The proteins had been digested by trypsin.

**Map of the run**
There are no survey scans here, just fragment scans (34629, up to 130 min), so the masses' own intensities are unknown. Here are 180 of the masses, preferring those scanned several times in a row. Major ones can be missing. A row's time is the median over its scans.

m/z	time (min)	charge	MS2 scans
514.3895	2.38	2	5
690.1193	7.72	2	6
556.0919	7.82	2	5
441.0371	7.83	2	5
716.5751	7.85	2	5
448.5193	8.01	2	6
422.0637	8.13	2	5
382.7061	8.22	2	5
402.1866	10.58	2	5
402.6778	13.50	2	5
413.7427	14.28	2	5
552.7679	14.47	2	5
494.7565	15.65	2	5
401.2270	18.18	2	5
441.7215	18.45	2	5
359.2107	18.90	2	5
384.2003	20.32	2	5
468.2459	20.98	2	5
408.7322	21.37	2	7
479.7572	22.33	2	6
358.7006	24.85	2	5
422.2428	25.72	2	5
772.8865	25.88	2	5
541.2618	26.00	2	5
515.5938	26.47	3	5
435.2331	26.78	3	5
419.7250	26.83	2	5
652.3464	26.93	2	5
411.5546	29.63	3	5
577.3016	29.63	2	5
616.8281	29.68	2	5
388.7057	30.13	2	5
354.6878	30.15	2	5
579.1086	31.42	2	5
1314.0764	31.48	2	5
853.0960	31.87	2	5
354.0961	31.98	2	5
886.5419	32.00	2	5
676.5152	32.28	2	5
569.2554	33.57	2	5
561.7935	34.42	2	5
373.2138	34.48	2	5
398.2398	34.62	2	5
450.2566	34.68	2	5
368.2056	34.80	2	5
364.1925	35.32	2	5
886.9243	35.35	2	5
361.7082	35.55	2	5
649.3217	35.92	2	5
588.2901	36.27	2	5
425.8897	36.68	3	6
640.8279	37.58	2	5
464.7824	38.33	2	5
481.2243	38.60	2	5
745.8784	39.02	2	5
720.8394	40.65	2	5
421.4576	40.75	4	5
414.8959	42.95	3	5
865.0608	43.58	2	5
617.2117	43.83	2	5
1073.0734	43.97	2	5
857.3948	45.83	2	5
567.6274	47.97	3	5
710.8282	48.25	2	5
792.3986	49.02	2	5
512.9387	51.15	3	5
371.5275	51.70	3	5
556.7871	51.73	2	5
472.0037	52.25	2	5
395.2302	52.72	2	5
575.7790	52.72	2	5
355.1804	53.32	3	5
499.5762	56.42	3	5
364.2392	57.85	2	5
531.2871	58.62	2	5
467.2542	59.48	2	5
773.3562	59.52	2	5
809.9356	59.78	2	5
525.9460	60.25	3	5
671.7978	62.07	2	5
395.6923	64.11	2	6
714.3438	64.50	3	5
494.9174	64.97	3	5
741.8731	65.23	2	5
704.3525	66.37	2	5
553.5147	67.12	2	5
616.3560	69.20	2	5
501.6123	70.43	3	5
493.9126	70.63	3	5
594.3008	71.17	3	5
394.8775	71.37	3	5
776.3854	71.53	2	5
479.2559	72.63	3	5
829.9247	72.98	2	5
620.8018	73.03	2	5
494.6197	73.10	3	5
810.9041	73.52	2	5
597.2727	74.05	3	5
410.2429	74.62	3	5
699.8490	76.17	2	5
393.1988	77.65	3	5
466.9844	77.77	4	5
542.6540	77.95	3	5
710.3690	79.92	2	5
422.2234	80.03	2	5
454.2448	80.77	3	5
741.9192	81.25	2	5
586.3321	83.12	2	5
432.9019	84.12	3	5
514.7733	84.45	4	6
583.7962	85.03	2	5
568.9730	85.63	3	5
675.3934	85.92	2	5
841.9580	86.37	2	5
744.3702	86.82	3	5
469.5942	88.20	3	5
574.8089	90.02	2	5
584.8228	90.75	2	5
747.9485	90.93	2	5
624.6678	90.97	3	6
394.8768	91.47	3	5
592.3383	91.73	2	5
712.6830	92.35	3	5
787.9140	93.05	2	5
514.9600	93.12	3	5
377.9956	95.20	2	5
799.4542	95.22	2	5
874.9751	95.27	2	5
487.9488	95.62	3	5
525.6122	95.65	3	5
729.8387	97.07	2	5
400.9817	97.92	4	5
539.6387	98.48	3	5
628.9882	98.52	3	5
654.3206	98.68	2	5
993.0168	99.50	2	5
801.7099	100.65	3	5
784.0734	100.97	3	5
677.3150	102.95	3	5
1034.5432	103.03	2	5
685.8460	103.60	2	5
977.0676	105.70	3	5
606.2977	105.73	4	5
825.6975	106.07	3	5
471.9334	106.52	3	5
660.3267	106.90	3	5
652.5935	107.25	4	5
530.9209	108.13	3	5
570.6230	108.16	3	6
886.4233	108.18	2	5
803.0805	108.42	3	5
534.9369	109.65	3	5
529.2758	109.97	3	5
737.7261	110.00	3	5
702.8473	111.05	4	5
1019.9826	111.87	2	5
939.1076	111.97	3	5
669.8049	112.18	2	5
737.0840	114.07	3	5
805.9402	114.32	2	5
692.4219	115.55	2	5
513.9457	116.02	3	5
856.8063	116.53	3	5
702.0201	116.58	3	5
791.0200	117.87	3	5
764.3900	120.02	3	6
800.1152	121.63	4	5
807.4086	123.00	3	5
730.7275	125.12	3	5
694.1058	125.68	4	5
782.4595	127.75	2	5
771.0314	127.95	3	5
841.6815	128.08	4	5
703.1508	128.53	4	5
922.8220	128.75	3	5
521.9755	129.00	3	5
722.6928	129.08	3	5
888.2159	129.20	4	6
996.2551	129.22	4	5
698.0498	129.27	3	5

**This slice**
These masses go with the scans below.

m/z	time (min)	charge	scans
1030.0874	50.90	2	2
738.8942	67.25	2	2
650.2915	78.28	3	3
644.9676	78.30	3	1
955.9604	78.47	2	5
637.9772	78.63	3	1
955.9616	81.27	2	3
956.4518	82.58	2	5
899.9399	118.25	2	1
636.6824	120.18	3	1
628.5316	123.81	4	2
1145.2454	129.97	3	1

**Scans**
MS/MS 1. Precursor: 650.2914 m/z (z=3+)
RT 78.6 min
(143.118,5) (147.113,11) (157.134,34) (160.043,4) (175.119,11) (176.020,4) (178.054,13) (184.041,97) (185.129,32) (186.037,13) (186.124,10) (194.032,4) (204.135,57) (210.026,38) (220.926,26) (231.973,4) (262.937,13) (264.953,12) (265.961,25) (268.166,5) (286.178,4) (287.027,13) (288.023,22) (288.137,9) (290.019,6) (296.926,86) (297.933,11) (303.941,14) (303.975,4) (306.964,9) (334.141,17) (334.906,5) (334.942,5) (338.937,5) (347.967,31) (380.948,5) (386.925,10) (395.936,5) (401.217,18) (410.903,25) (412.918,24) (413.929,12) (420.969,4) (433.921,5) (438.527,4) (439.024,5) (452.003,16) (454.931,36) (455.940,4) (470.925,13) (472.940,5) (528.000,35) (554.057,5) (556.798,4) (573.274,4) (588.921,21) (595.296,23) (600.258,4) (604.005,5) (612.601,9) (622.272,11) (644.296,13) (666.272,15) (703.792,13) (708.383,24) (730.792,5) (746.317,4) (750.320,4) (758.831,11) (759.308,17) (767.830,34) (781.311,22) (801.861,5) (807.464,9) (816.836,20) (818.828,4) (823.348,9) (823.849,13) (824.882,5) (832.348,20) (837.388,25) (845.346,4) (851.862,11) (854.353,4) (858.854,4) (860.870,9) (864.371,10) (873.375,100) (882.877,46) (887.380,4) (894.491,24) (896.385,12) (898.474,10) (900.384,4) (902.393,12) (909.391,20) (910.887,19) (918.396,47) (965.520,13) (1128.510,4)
Interpreted peaks: 147.11 -> y1, 204.14 -> y2, 622.27 -> y11^2, 703.79 -> y12^2, 767.83 -> y14^2, 832.35 -> y15^2, 882.88 -> y16^2, 588.92 -> y16^3, 918.40 -> y17^2, 612.60 -> y17^3, 185.13 -> b2, 286.18 -> b3, 186.12 -> y2-18, 758.83 -> y14-18^2, 759.31 -> y14-17^2, 823.35 -> y15-18^2, 823.85 -> y15-17^2, 909.39 -> y17-18^2, 268.17 -> b3-18, 157.13 -> a2, 644.30 -> parent-18^3
Proposed peptide: IATEGAYPPYNNLTSDGK and a calcium ion in place of two protons (+37.947 Da), position not fixed by the fragments
Match confidence: very weak, 25%
Lower-ranked matches: other (moderate, 75%)

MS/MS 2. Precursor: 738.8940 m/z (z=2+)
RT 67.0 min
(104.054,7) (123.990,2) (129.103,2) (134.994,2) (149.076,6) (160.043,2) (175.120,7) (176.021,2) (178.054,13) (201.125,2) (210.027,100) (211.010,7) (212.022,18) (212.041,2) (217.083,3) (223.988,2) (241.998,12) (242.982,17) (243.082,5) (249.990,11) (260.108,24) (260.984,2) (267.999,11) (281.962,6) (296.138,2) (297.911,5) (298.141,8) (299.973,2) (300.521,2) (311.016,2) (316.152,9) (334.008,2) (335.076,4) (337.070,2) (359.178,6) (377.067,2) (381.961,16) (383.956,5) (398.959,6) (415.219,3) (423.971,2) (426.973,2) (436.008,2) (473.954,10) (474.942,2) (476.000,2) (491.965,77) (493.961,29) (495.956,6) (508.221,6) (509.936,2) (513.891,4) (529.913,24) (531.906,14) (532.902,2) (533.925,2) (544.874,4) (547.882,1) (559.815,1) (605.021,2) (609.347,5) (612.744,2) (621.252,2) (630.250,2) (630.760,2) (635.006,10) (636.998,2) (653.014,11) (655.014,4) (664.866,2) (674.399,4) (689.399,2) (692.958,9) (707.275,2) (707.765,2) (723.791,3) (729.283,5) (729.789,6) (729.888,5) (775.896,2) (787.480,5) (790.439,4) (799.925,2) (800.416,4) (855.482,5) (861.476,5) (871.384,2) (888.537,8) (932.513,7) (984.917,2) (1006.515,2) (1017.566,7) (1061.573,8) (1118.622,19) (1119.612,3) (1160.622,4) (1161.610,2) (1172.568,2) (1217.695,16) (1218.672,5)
Interpreted peaks: 175.12 -> y1, 674.40 -> y6, 787.48 -> y7, 888.54 -> y8, 1017.57 -> y9, 1118.62 -> y10, 559.82 -> y10^2, 1217.70 -> y11, 609.35 -> y11^2, 260.11 -> b2, 359.18 -> b3, 664.87 -> y12-17^2, 243.08 -> b2-17, 729.89 -> parent-18^2, 104.05 -> imm(M)
Proposed peptide: MQVTETLNSGLKR
Match confidence: very strong, 99%

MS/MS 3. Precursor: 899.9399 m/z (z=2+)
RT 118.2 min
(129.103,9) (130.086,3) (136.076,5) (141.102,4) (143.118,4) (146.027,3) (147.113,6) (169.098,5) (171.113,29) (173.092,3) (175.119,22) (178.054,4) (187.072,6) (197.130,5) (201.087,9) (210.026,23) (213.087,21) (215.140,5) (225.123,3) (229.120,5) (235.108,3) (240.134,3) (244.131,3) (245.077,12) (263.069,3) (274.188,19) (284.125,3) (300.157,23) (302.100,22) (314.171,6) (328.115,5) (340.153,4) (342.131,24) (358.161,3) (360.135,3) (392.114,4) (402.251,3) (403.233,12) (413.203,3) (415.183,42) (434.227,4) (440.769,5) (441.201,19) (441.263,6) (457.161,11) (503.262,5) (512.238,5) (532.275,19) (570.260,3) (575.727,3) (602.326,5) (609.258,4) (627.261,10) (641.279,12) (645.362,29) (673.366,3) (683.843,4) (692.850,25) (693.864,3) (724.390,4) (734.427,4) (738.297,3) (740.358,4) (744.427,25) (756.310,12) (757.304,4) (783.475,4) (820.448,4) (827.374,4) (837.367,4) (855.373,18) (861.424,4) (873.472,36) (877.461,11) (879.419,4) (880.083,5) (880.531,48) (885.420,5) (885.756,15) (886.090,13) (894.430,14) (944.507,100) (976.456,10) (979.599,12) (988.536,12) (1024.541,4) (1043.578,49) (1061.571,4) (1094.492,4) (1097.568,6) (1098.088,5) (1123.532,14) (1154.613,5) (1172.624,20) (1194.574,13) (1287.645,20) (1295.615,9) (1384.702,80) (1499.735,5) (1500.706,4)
Interpreted peaks: 175.12 -> y1, 274.19 -> y2, 403.23 -> y3, 532.28 -> y4, 645.36 -> y5, 744.43 -> y6, 873.47 -> y7, 944.51 -> y8, 1043.58 -> y9, 1172.62 -> y10, 1287.65 -> y11, 1384.70 -> y12, 692.85 -> y12^2, 1499.74 -> y13, 171.11 -> b2, 300.16 -> b3, 415.18 -> b4, 512.24 -> b5, 627.26 -> b6, 756.31 -> b7, 855.37 -> b8, 1154.61 -> y10-18, 683.84 -> y12-18^2, 609.26 -> b6-18, 738.30 -> b7-18, 837.37 -> b8-18, 143.12 -> a2, 187.07 -> int(GE), 213.09 -> int(DP), 229.12 -> int(EV), 245.08 -> int(ED), 302.10 -> int(GED), 328.12 -> int(DPD), 340.15 -> int(EEV-18), 342.13 -> int(EDP), 358.16 -> int(EEV), 441.20 -> int(PDEV), 457.16 -> int(EDPD), 641.28 -> int(PDEVAE)
Proposed peptide: LGEDPDEVAEVIEEVR
Match confidence: very strong, 99%
Apparently also in the isolation window: EAIIESVYQGAGSVAGSVVPPAQIGAVK [z=3] - 147.11 -> y1, 201.09 -> b2, 314.17 -> b3, 783.48 -> y8, 880.53 -> y9, 979.60 -> y10

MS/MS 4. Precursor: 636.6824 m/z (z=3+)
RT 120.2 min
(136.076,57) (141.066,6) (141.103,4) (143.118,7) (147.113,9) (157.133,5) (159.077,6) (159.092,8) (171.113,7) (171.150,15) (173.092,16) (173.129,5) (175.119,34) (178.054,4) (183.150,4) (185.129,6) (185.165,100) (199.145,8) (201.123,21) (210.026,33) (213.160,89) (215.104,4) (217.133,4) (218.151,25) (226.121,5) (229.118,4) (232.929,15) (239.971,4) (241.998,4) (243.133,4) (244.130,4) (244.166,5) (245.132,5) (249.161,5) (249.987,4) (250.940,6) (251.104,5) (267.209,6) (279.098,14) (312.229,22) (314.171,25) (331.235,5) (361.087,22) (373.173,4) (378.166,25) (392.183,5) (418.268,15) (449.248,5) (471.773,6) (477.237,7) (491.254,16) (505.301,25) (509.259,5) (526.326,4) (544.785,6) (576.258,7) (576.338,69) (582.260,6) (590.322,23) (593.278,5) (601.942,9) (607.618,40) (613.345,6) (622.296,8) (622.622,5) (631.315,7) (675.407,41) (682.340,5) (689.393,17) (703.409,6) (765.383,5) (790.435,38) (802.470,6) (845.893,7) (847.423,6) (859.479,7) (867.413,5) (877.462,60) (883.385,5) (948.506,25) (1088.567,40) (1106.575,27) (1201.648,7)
Interpreted peaks: 147.11 -> y1, 218.15 -> y2, 331.24 -> y3, 418.27 -> y4, 505.30 -> y5, 576.34 -> y6, 675.41 -> y7, 790.44 -> y8, 877.46 -> y9, 948.51 -> y10, 1106.58 -> y12, 213.16 -> b2, 312.23 -> b3, 526.33 -> b5, 689.39 -> b6, 802.47 -> b7, 201.12 -> y2-17, 1088.57 -> y12-18, 544.79 -> y12-18^2, 1201.65 -> y13-18, 185.17 -> a2, 141.07 -> int(GT-18), 143.12 -> int(LG-28), 157.13 -> int(IA-28), 159.08 -> int(GT), 171.11 -> int(LG), 171.15 -> int(VV-28), 173.09 -> int(TA), 185.13 -> int(IA), 199.15 -> int(VV), 215.10 -> int(VD), 251.10 -> int(DY-28), 279.10 -> int(DY), 314.17 -> int(VVD), 373.17 -> int(ASDV), 378.17 -> int(VDY), 392.18 -> int(DYL), 477.24 -> int(VVDY), 491.25 -> int(VDYL), 136.08 -> imm(Y)
Proposed peptide: VLVVDYLGTASDVASSIAK
Match confidence: very strong, 99%

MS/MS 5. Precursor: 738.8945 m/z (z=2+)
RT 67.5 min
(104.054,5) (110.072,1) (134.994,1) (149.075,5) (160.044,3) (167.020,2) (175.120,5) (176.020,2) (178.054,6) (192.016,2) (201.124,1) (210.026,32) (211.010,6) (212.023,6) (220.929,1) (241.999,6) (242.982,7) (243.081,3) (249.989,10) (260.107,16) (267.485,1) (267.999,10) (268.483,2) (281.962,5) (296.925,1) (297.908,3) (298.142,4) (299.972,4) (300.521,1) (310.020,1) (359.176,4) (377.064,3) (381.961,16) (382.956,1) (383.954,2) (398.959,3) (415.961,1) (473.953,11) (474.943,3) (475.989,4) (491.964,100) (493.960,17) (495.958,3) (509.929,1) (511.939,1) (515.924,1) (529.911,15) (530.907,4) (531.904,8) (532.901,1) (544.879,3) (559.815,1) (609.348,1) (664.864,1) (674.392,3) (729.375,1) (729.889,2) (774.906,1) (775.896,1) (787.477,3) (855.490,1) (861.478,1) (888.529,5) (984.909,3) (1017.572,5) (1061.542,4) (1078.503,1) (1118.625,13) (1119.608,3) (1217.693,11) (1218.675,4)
Same precursor as scan 2. Recurring here: scan 2's y6, y7, y8, y9, y10, y10^2, y11 and y11^2.
Interpreted peaks: 175.12 -> y1, 674.39 -> y6, 787.48 -> y7, 888.53 -> y8, 1017.57 -> y9, 1118.63 -> y10, 559.82 -> y10^2, 1217.69 -> y11, 609.35 -> y11^2, 260.11 -> b2, 359.18 -> b3, 664.86 -> y12-17^2, 243.08 -> b2-17, 729.89 -> parent-18^2, 104.05 -> imm(M)
Proposed peptide: MQVTETLNSGLKR
Match confidence: very strong, 99%

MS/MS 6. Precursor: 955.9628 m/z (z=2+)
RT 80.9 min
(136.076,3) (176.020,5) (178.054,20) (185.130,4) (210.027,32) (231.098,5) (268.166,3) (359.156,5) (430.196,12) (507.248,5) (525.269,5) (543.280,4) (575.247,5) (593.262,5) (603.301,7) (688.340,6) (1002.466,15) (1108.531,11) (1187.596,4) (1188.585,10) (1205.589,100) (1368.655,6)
Interpreted peaks: 507.25 -> y5, 1108.53 -> y10, 1205.59 -> y11, 603.30 -> y11^2, 1368.66 -> y12, 185.13 -> b2, 543.28 -> b6, 1187.60 -> y11-18, 1188.59 -> y11-17, 268.17 -> b3-18, 525.27 -> b6-18, 688.34 -> b7-18, 231.10 -> int(TE), 136.08 -> imm(Y)
Proposed peptide: IATEGAYPPYNNLTSDGK
Match confidence: strong, 90%

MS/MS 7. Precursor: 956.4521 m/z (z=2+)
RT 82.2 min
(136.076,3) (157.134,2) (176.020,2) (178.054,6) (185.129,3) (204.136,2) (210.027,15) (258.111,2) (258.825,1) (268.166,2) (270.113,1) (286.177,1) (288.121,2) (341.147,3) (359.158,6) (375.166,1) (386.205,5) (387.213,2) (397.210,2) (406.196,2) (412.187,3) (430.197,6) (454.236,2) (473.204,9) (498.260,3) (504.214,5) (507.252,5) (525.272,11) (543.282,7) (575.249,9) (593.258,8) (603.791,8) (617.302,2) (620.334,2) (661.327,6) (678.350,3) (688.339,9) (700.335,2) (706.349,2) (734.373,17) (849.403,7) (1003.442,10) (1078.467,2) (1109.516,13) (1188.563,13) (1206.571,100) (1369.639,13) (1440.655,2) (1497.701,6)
Against scan 6, the neutral mass is about 0.98 Da heavier. The peaks in common include scan 6's b2, b6 and y5. Moved by the same mass, divided by the ion's charge: that scan's y10 to 1109.52, y11 to 1206.57, y11^2 to 603.79, y12 to 1369.64.
Interpreted peaks: 204.14 -> y2, 406.20 -> y4, 507.25 -> y5, 620.33 -> y6, 734.37 -> y7, 849.40 -> y8, 1109.52 -> y10, 1206.57 -> y11, 603.79 -> y11^2, 1369.64 -> y12, 1497.70 -> y14, 185.13 -> b2, 286.18 -> b3, 543.28 -> b6, 706.35 -> b7, 1188.56 -> y11-18, 268.17 -> b3-18, 397.21 -> b4-18, 454.24 -> b5-18, 525.27 -> b6-18, 688.34 -> b7-18, 157.13 -> a2, 678.35 -> a7, 258.11 -> int(EGA), 270.11 -> int(TEG-18), 288.12 -> int(TEG), 359.16 -> int(ATEG), 473.20 -> int(PPYN(deam)), 700.34 -> int(PPYN(deam)NL), 136.08 -> imm(Y)
Proposed peptide: IATEGAYPPYN(deam)NLTSDGK
Match confidence: strong, 95%

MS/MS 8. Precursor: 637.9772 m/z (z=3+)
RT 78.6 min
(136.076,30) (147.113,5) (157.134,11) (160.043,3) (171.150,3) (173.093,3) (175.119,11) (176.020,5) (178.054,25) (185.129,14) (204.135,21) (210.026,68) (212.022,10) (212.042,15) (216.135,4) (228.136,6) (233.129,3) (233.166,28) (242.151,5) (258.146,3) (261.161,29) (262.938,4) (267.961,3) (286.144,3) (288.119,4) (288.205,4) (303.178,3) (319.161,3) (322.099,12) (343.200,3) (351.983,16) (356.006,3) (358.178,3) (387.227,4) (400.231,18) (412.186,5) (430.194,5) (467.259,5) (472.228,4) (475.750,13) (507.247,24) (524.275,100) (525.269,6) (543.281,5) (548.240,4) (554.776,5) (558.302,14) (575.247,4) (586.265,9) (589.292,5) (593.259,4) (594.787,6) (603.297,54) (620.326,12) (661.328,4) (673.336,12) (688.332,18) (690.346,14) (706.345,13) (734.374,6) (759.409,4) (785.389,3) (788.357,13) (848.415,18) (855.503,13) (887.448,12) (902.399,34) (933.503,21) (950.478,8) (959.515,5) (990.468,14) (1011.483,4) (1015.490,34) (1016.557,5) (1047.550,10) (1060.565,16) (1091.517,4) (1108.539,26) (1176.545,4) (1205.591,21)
Interpreted peaks: 147.11 -> y1, 204.14 -> y2, 319.16 -> y3, 507.25 -> y5, 620.33 -> y6, 734.37 -> y7, 848.42 -> y8, 1011.48 -> y9, 1108.54 -> y10, 554.78 -> y10^2, 1205.59 -> y11, 603.30 -> y11^2, 185.13 -> b2, 543.28 -> b6, 706.35 -> b7, 1091.52 -> y10-17, 594.79 -> y11-17^2, 525.27 -> b6-18, 688.33 -> b7-18, 785.39 -> b8-18, 157.13 -> a2, 288.12 -> int(TEG), 358.18 -> int(YPP), 586.27 -> int(PPYNN), 136.08 -> imm(Y)
Proposed peptide: IATEGAYPPYNNLTSDGK as its M+1 isotope
Match confidence: very strong, 99%

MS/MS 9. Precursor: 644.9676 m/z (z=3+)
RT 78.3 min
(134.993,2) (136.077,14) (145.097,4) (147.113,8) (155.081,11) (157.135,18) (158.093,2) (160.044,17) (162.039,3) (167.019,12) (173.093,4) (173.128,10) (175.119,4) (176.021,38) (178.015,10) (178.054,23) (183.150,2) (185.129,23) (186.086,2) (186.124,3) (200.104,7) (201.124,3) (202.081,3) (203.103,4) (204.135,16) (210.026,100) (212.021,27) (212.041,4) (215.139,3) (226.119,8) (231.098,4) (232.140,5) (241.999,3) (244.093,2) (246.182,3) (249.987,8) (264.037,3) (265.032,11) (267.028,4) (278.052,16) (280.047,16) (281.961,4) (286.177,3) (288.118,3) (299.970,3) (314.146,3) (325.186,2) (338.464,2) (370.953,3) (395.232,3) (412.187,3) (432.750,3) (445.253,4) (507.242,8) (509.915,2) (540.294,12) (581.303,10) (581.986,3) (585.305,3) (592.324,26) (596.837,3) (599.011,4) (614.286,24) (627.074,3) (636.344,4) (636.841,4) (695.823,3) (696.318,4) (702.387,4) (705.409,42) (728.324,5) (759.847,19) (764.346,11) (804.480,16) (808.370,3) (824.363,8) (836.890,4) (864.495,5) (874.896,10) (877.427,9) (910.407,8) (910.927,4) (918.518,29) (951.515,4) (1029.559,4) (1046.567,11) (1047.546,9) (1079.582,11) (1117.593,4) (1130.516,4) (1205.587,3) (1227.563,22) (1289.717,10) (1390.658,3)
Against scan 6, this peptide measures about 21.97 Da heavier. Shared peaks include that scan's b2. Shifted by that mass, divided by the ion's charge: that scan's y10 to 1130.52, y11 to 1227.56, y11^2 to 614.29.
Interpreted peaks: 147.11 -> y1, 204.14 -> y2, 1130.52 -> y10, 1227.56 -> y11, 614.29 -> y11^2, 695.82 -> y12^2, 759.85 -> y14^2, 824.36 -> y15^2, 874.90 -> y16^2, 910.41 -> y17^2, 185.13 -> b2, 286.18 -> b3, 186.12 -> y2-18, 157.14 -> a2, 288.12 -> int(TEG), 136.08 -> imm(Y)
Proposed peptide: IATEGAYPPYNNLTSDGK plus a sodium ion in place of a proton (+21.982 Da), site not determined
Match confidence: strong, 90%

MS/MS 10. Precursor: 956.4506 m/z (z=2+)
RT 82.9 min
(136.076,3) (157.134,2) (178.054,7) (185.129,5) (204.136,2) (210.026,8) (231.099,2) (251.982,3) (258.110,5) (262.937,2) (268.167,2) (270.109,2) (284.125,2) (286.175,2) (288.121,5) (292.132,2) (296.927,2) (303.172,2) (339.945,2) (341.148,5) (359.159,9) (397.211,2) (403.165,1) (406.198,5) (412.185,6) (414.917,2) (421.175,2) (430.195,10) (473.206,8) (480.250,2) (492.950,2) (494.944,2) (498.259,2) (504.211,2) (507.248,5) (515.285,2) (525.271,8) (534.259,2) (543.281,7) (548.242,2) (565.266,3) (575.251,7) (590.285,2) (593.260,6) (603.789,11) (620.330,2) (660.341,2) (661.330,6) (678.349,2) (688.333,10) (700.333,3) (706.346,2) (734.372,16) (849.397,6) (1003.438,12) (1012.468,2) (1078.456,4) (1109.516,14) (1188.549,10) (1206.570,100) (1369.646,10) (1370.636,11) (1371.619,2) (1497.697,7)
The same precursor as scan 7. Shared peaks include scan 7's y6, y7, y8, y10, y11, y11^2, y12 and y14.
Interpreted peaks: 204.14 -> y2, 406.20 -> y4, 507.25 -> y5, 620.33 -> y6, 734.37 -> y7, 849.40 -> y8, 1012.47 -> y9, 1109.52 -> y10, 1206.57 -> y11, 603.79 -> y11^2, 1369.65 -> y12, 1497.70 -> y14, 185.13 -> b2, 286.18 -> b3, 543.28 -> b6, 706.35 -> b7, 1188.55 -> y11-18, 268.17 -> b3-18, 397.21 -> b4-18, 525.27 -> b6-18, 688.33 -> b7-18, 157.13 -> a2, 515.29 -> a6, 678.35 -> a7, 231.10 -> int(TE), 258.11 -> int(EGA), 270.11 -> int(TEG-18), 288.12 -> int(TEG), 292.13 -> int(GAY), 359.16 -> int(ATEG), 421.18 -> int(EGAY), 473.21 -> int(PPYN(deam)), 700.33 -> int(PPYN(deam)NL), 136.08 -> imm(Y)
Proposed peptide: IATEGAYPPYN(deam)NLTSDGK
Match confidence: very strong, 98%

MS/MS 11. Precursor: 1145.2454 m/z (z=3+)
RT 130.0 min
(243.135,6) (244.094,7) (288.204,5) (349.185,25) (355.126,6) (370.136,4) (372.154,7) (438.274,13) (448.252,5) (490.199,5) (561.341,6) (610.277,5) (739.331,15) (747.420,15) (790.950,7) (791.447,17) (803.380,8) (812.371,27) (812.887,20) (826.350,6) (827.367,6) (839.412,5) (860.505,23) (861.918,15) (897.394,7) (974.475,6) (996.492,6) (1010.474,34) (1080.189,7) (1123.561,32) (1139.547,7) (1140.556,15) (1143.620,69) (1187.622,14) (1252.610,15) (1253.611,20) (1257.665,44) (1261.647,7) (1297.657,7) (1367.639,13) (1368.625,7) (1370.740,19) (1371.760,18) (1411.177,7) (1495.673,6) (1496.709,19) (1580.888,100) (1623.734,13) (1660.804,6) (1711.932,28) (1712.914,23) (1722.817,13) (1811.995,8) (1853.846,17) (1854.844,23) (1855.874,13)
Interpreted peaks: 349.19 -> y3, 448.25 -> y4, 561.34 -> y5, 747.42 -> y6, 860.51 -> y7, 1143.62 -> y10, 1257.67 -> y11, 1370.74 -> y12, 1580.89 -> y14, 790.95 -> y14^2, 1711.93 -> y15, 610.28 -> b7, 739.33 -> b8, 826.35 -> b9, 897.39 -> b10, 1010.47 -> b11, 1123.56 -> b12, 1252.61 -> b13, 1367.64 -> b14, 1495.67 -> b15, 1623.73 -> b16, 812.37 -> b16^2, 1722.82 -> b17, 861.92 -> b17^2, 1853.85 -> b18, 803.38 -> b16-18^2, 243.14 -> int(LE), 244.09 -> int(DQ), 372.15 -> int(DQQ), 438.27 -> int(PLLN), 1253.61 -> b13 isotope, 1854.84 -> b18 isotope
Proposed peptide: AAAMHGAESALLEDQQVMPLLNPADLWLVSSR
Match confidence: very strong, 99%

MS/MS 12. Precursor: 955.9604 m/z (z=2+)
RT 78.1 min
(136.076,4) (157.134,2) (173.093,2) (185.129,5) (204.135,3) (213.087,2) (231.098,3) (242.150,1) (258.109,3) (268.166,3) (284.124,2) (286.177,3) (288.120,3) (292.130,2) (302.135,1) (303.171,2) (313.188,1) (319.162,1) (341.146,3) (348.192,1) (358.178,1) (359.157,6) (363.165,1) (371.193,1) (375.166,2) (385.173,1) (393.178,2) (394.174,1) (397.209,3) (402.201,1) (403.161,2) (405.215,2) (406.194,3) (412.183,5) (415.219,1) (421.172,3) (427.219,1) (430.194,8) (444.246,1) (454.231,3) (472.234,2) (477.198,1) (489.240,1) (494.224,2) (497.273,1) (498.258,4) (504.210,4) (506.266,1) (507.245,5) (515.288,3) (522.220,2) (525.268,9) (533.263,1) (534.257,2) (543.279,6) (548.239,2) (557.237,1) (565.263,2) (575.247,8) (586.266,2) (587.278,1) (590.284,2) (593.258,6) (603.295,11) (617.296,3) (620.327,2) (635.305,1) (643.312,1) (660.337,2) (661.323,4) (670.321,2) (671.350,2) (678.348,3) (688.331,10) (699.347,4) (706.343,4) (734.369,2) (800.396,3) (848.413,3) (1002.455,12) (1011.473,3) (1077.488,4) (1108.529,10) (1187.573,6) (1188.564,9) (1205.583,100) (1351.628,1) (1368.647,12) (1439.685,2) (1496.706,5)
Same precursor as scan 6, but 3 min earlier. The peaks in common include scan 6's b2, b6, y5, y10, y11, y11^2 and y12.
Interpreted peaks: 204.14 -> y2, 319.16 -> y3, 406.19 -> y4, 507.25 -> y5, 620.33 -> y6, 734.37 -> y7, 848.41 -> y8, 1011.47 -> y9, 1108.53 -> y10, 1205.58 -> y11, 603.30 -> y11^2, 1368.65 -> y12, 1439.69 -> y13, 1496.71 -> y14, 185.13 -> b2, 286.18 -> b3, 415.22 -> b4, 543.28 -> b6, 706.34 -> b7, 302.14 -> y3-17, 1187.57 -> y11-18, 1188.56 -> y11-17, 1351.63 -> y12-17, 268.17 -> b3-18, 397.21 -> b4-18, 454.23 -> b5-18, 525.27 -> b6-18, 688.33 -> b7-18, 157.13 -> a2, 515.29 -> a6, 678.35 -> a7, 173.09 -> int(AT), 213.09 -> int(TE-18), 231.10 -> int(TE), 258.11 -> int(EGA), 288.12 -> int(TEG), 292.13 -> int(GAY), 358.18 -> int(YPP), 359.16 -> int(ATEG), 375.17 -> int(PYN), 421.17 -> int(EGAY), 586.27 -> int(PPYNN), 699.35 -> int(PPYNNL), 136.08 -> imm(Y)
Proposed peptide: IATEGAYPPYNNLTSDGK
Match confidence: very strong, 99%

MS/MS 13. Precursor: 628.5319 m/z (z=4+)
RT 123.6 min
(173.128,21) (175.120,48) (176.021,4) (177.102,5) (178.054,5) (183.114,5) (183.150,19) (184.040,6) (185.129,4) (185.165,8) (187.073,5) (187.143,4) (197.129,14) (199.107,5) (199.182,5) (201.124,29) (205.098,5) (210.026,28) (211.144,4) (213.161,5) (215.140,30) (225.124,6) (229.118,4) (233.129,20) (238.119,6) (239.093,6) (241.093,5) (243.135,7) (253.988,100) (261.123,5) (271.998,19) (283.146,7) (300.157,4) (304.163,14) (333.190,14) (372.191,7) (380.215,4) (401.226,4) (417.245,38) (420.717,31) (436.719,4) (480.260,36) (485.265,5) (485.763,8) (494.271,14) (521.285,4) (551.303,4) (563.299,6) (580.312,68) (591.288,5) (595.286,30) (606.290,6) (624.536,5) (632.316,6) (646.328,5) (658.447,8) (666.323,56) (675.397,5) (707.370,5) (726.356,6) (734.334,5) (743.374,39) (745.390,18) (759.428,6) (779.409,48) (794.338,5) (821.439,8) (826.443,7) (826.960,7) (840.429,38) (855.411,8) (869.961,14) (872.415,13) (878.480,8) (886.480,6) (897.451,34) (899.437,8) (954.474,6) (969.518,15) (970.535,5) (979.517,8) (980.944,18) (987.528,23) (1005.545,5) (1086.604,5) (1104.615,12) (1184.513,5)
Interpreted peaks: no ion series assigned
Proposed peptide: none found

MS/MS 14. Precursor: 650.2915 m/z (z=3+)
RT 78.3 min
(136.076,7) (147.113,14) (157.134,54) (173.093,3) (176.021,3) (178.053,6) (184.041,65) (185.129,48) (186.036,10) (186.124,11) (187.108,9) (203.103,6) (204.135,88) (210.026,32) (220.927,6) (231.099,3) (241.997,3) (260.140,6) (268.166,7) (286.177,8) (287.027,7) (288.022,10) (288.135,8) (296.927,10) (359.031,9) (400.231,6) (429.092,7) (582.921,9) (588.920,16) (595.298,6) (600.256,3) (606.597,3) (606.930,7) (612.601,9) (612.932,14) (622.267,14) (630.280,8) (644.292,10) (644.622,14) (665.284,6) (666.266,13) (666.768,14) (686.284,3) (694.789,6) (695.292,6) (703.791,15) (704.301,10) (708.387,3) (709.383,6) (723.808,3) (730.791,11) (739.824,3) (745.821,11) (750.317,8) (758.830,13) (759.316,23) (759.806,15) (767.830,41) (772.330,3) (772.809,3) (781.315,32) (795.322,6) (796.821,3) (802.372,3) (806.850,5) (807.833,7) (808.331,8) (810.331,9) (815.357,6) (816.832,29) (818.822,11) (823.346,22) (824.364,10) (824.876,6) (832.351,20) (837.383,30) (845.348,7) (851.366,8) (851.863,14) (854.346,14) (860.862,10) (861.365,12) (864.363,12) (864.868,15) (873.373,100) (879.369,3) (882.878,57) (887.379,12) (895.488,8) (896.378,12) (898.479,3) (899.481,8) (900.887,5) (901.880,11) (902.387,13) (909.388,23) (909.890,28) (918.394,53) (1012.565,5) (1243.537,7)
Against scan 6, the neutral mass is about 37.94 Da heavier. Shared peaks include that scan's b2. Moved by the same mass, divided by the ion's charge: scan 6's y11 to 1243.54, y11^2 to 622.27.
Interpreted peaks: 147.11 -> y1, 204.14 -> y2, 1243.54 -> y11, 622.27 -> y11^2, 767.83 -> y14^2, 832.35 -> y15^2, 882.88 -> y16^2, 588.92 -> y16^3, 918.39 -> y17^2, 612.60 -> y17^3, 185.13 -> b2, 286.18 -> b3, 186.12 -> y2-18, 187.11 -> y2-17, 694.79 -> y12-18^2, 695.29 -> y12-17^2, 758.83 -> y14-18^2, 759.32 -> y14-17^2, 823.35 -> y15-18^2, 909.39 -> y17-18^2, 909.89 -> y17-17^2, 268.17 -> b3-18, 157.13 -> a2, 644.29 -> parent-18^3, 644.62 -> parent-17^3, 173.09 -> int(AT), 203.10 -> int(TE-28), 231.10 -> int(TE), 136.08 -> imm(Y), 612.93 -> y17^3 isotope
Proposed peptide: IATEGAYPPYNNLTSDGK with a calcium ion in place of two protons (+37.947 Da) (unlocalised)
Match confidence: strong, 90%

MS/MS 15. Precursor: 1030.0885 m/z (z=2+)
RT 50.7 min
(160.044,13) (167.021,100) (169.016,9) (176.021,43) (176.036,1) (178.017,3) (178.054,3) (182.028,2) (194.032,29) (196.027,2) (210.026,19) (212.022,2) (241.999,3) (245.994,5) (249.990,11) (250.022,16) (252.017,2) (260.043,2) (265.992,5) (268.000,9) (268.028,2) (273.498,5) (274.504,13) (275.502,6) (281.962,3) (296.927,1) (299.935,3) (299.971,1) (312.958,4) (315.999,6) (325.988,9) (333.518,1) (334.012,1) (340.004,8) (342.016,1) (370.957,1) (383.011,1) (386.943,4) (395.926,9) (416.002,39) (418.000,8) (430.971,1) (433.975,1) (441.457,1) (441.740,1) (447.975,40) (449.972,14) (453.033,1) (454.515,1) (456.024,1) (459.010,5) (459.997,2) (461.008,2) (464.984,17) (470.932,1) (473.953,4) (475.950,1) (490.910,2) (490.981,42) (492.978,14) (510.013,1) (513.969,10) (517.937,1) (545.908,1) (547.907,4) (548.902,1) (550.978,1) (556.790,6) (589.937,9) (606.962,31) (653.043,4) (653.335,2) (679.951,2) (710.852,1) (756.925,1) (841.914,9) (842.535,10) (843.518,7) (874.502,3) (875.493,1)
Interpreted peaks: no ion series assigned
Proposed peptide: no reliable match

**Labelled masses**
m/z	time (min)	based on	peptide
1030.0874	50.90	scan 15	unassigned
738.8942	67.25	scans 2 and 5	MQVTETLNSGLKR
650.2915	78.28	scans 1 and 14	IATEGAYPPYNNLTSDGK, carrying a calcium ion in place of two protons (+37.947 Da) at an undetermined site
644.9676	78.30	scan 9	IATEGAYPPYNNLTSDGK plus a sodium ion in place of a proton (+21.982 Da), site not determined
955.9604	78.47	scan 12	IATEGAYPPYNNLTSDGK
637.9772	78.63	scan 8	IATEGAYPPYNNLTSDGK as its M+1 isotope
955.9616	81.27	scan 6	IATEGAYPPYNNLTSDGK
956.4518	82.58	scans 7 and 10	IATEGAYPPYN(deam)NLTSDGK
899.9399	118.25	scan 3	LGEDPDEVAEVIEEVR
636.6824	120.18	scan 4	VLVVDYLGTASDVASSIAK
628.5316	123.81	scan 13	unassigned
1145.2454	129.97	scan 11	AAAMHGAESALLEDQQVMPLLNPADLWLVSSR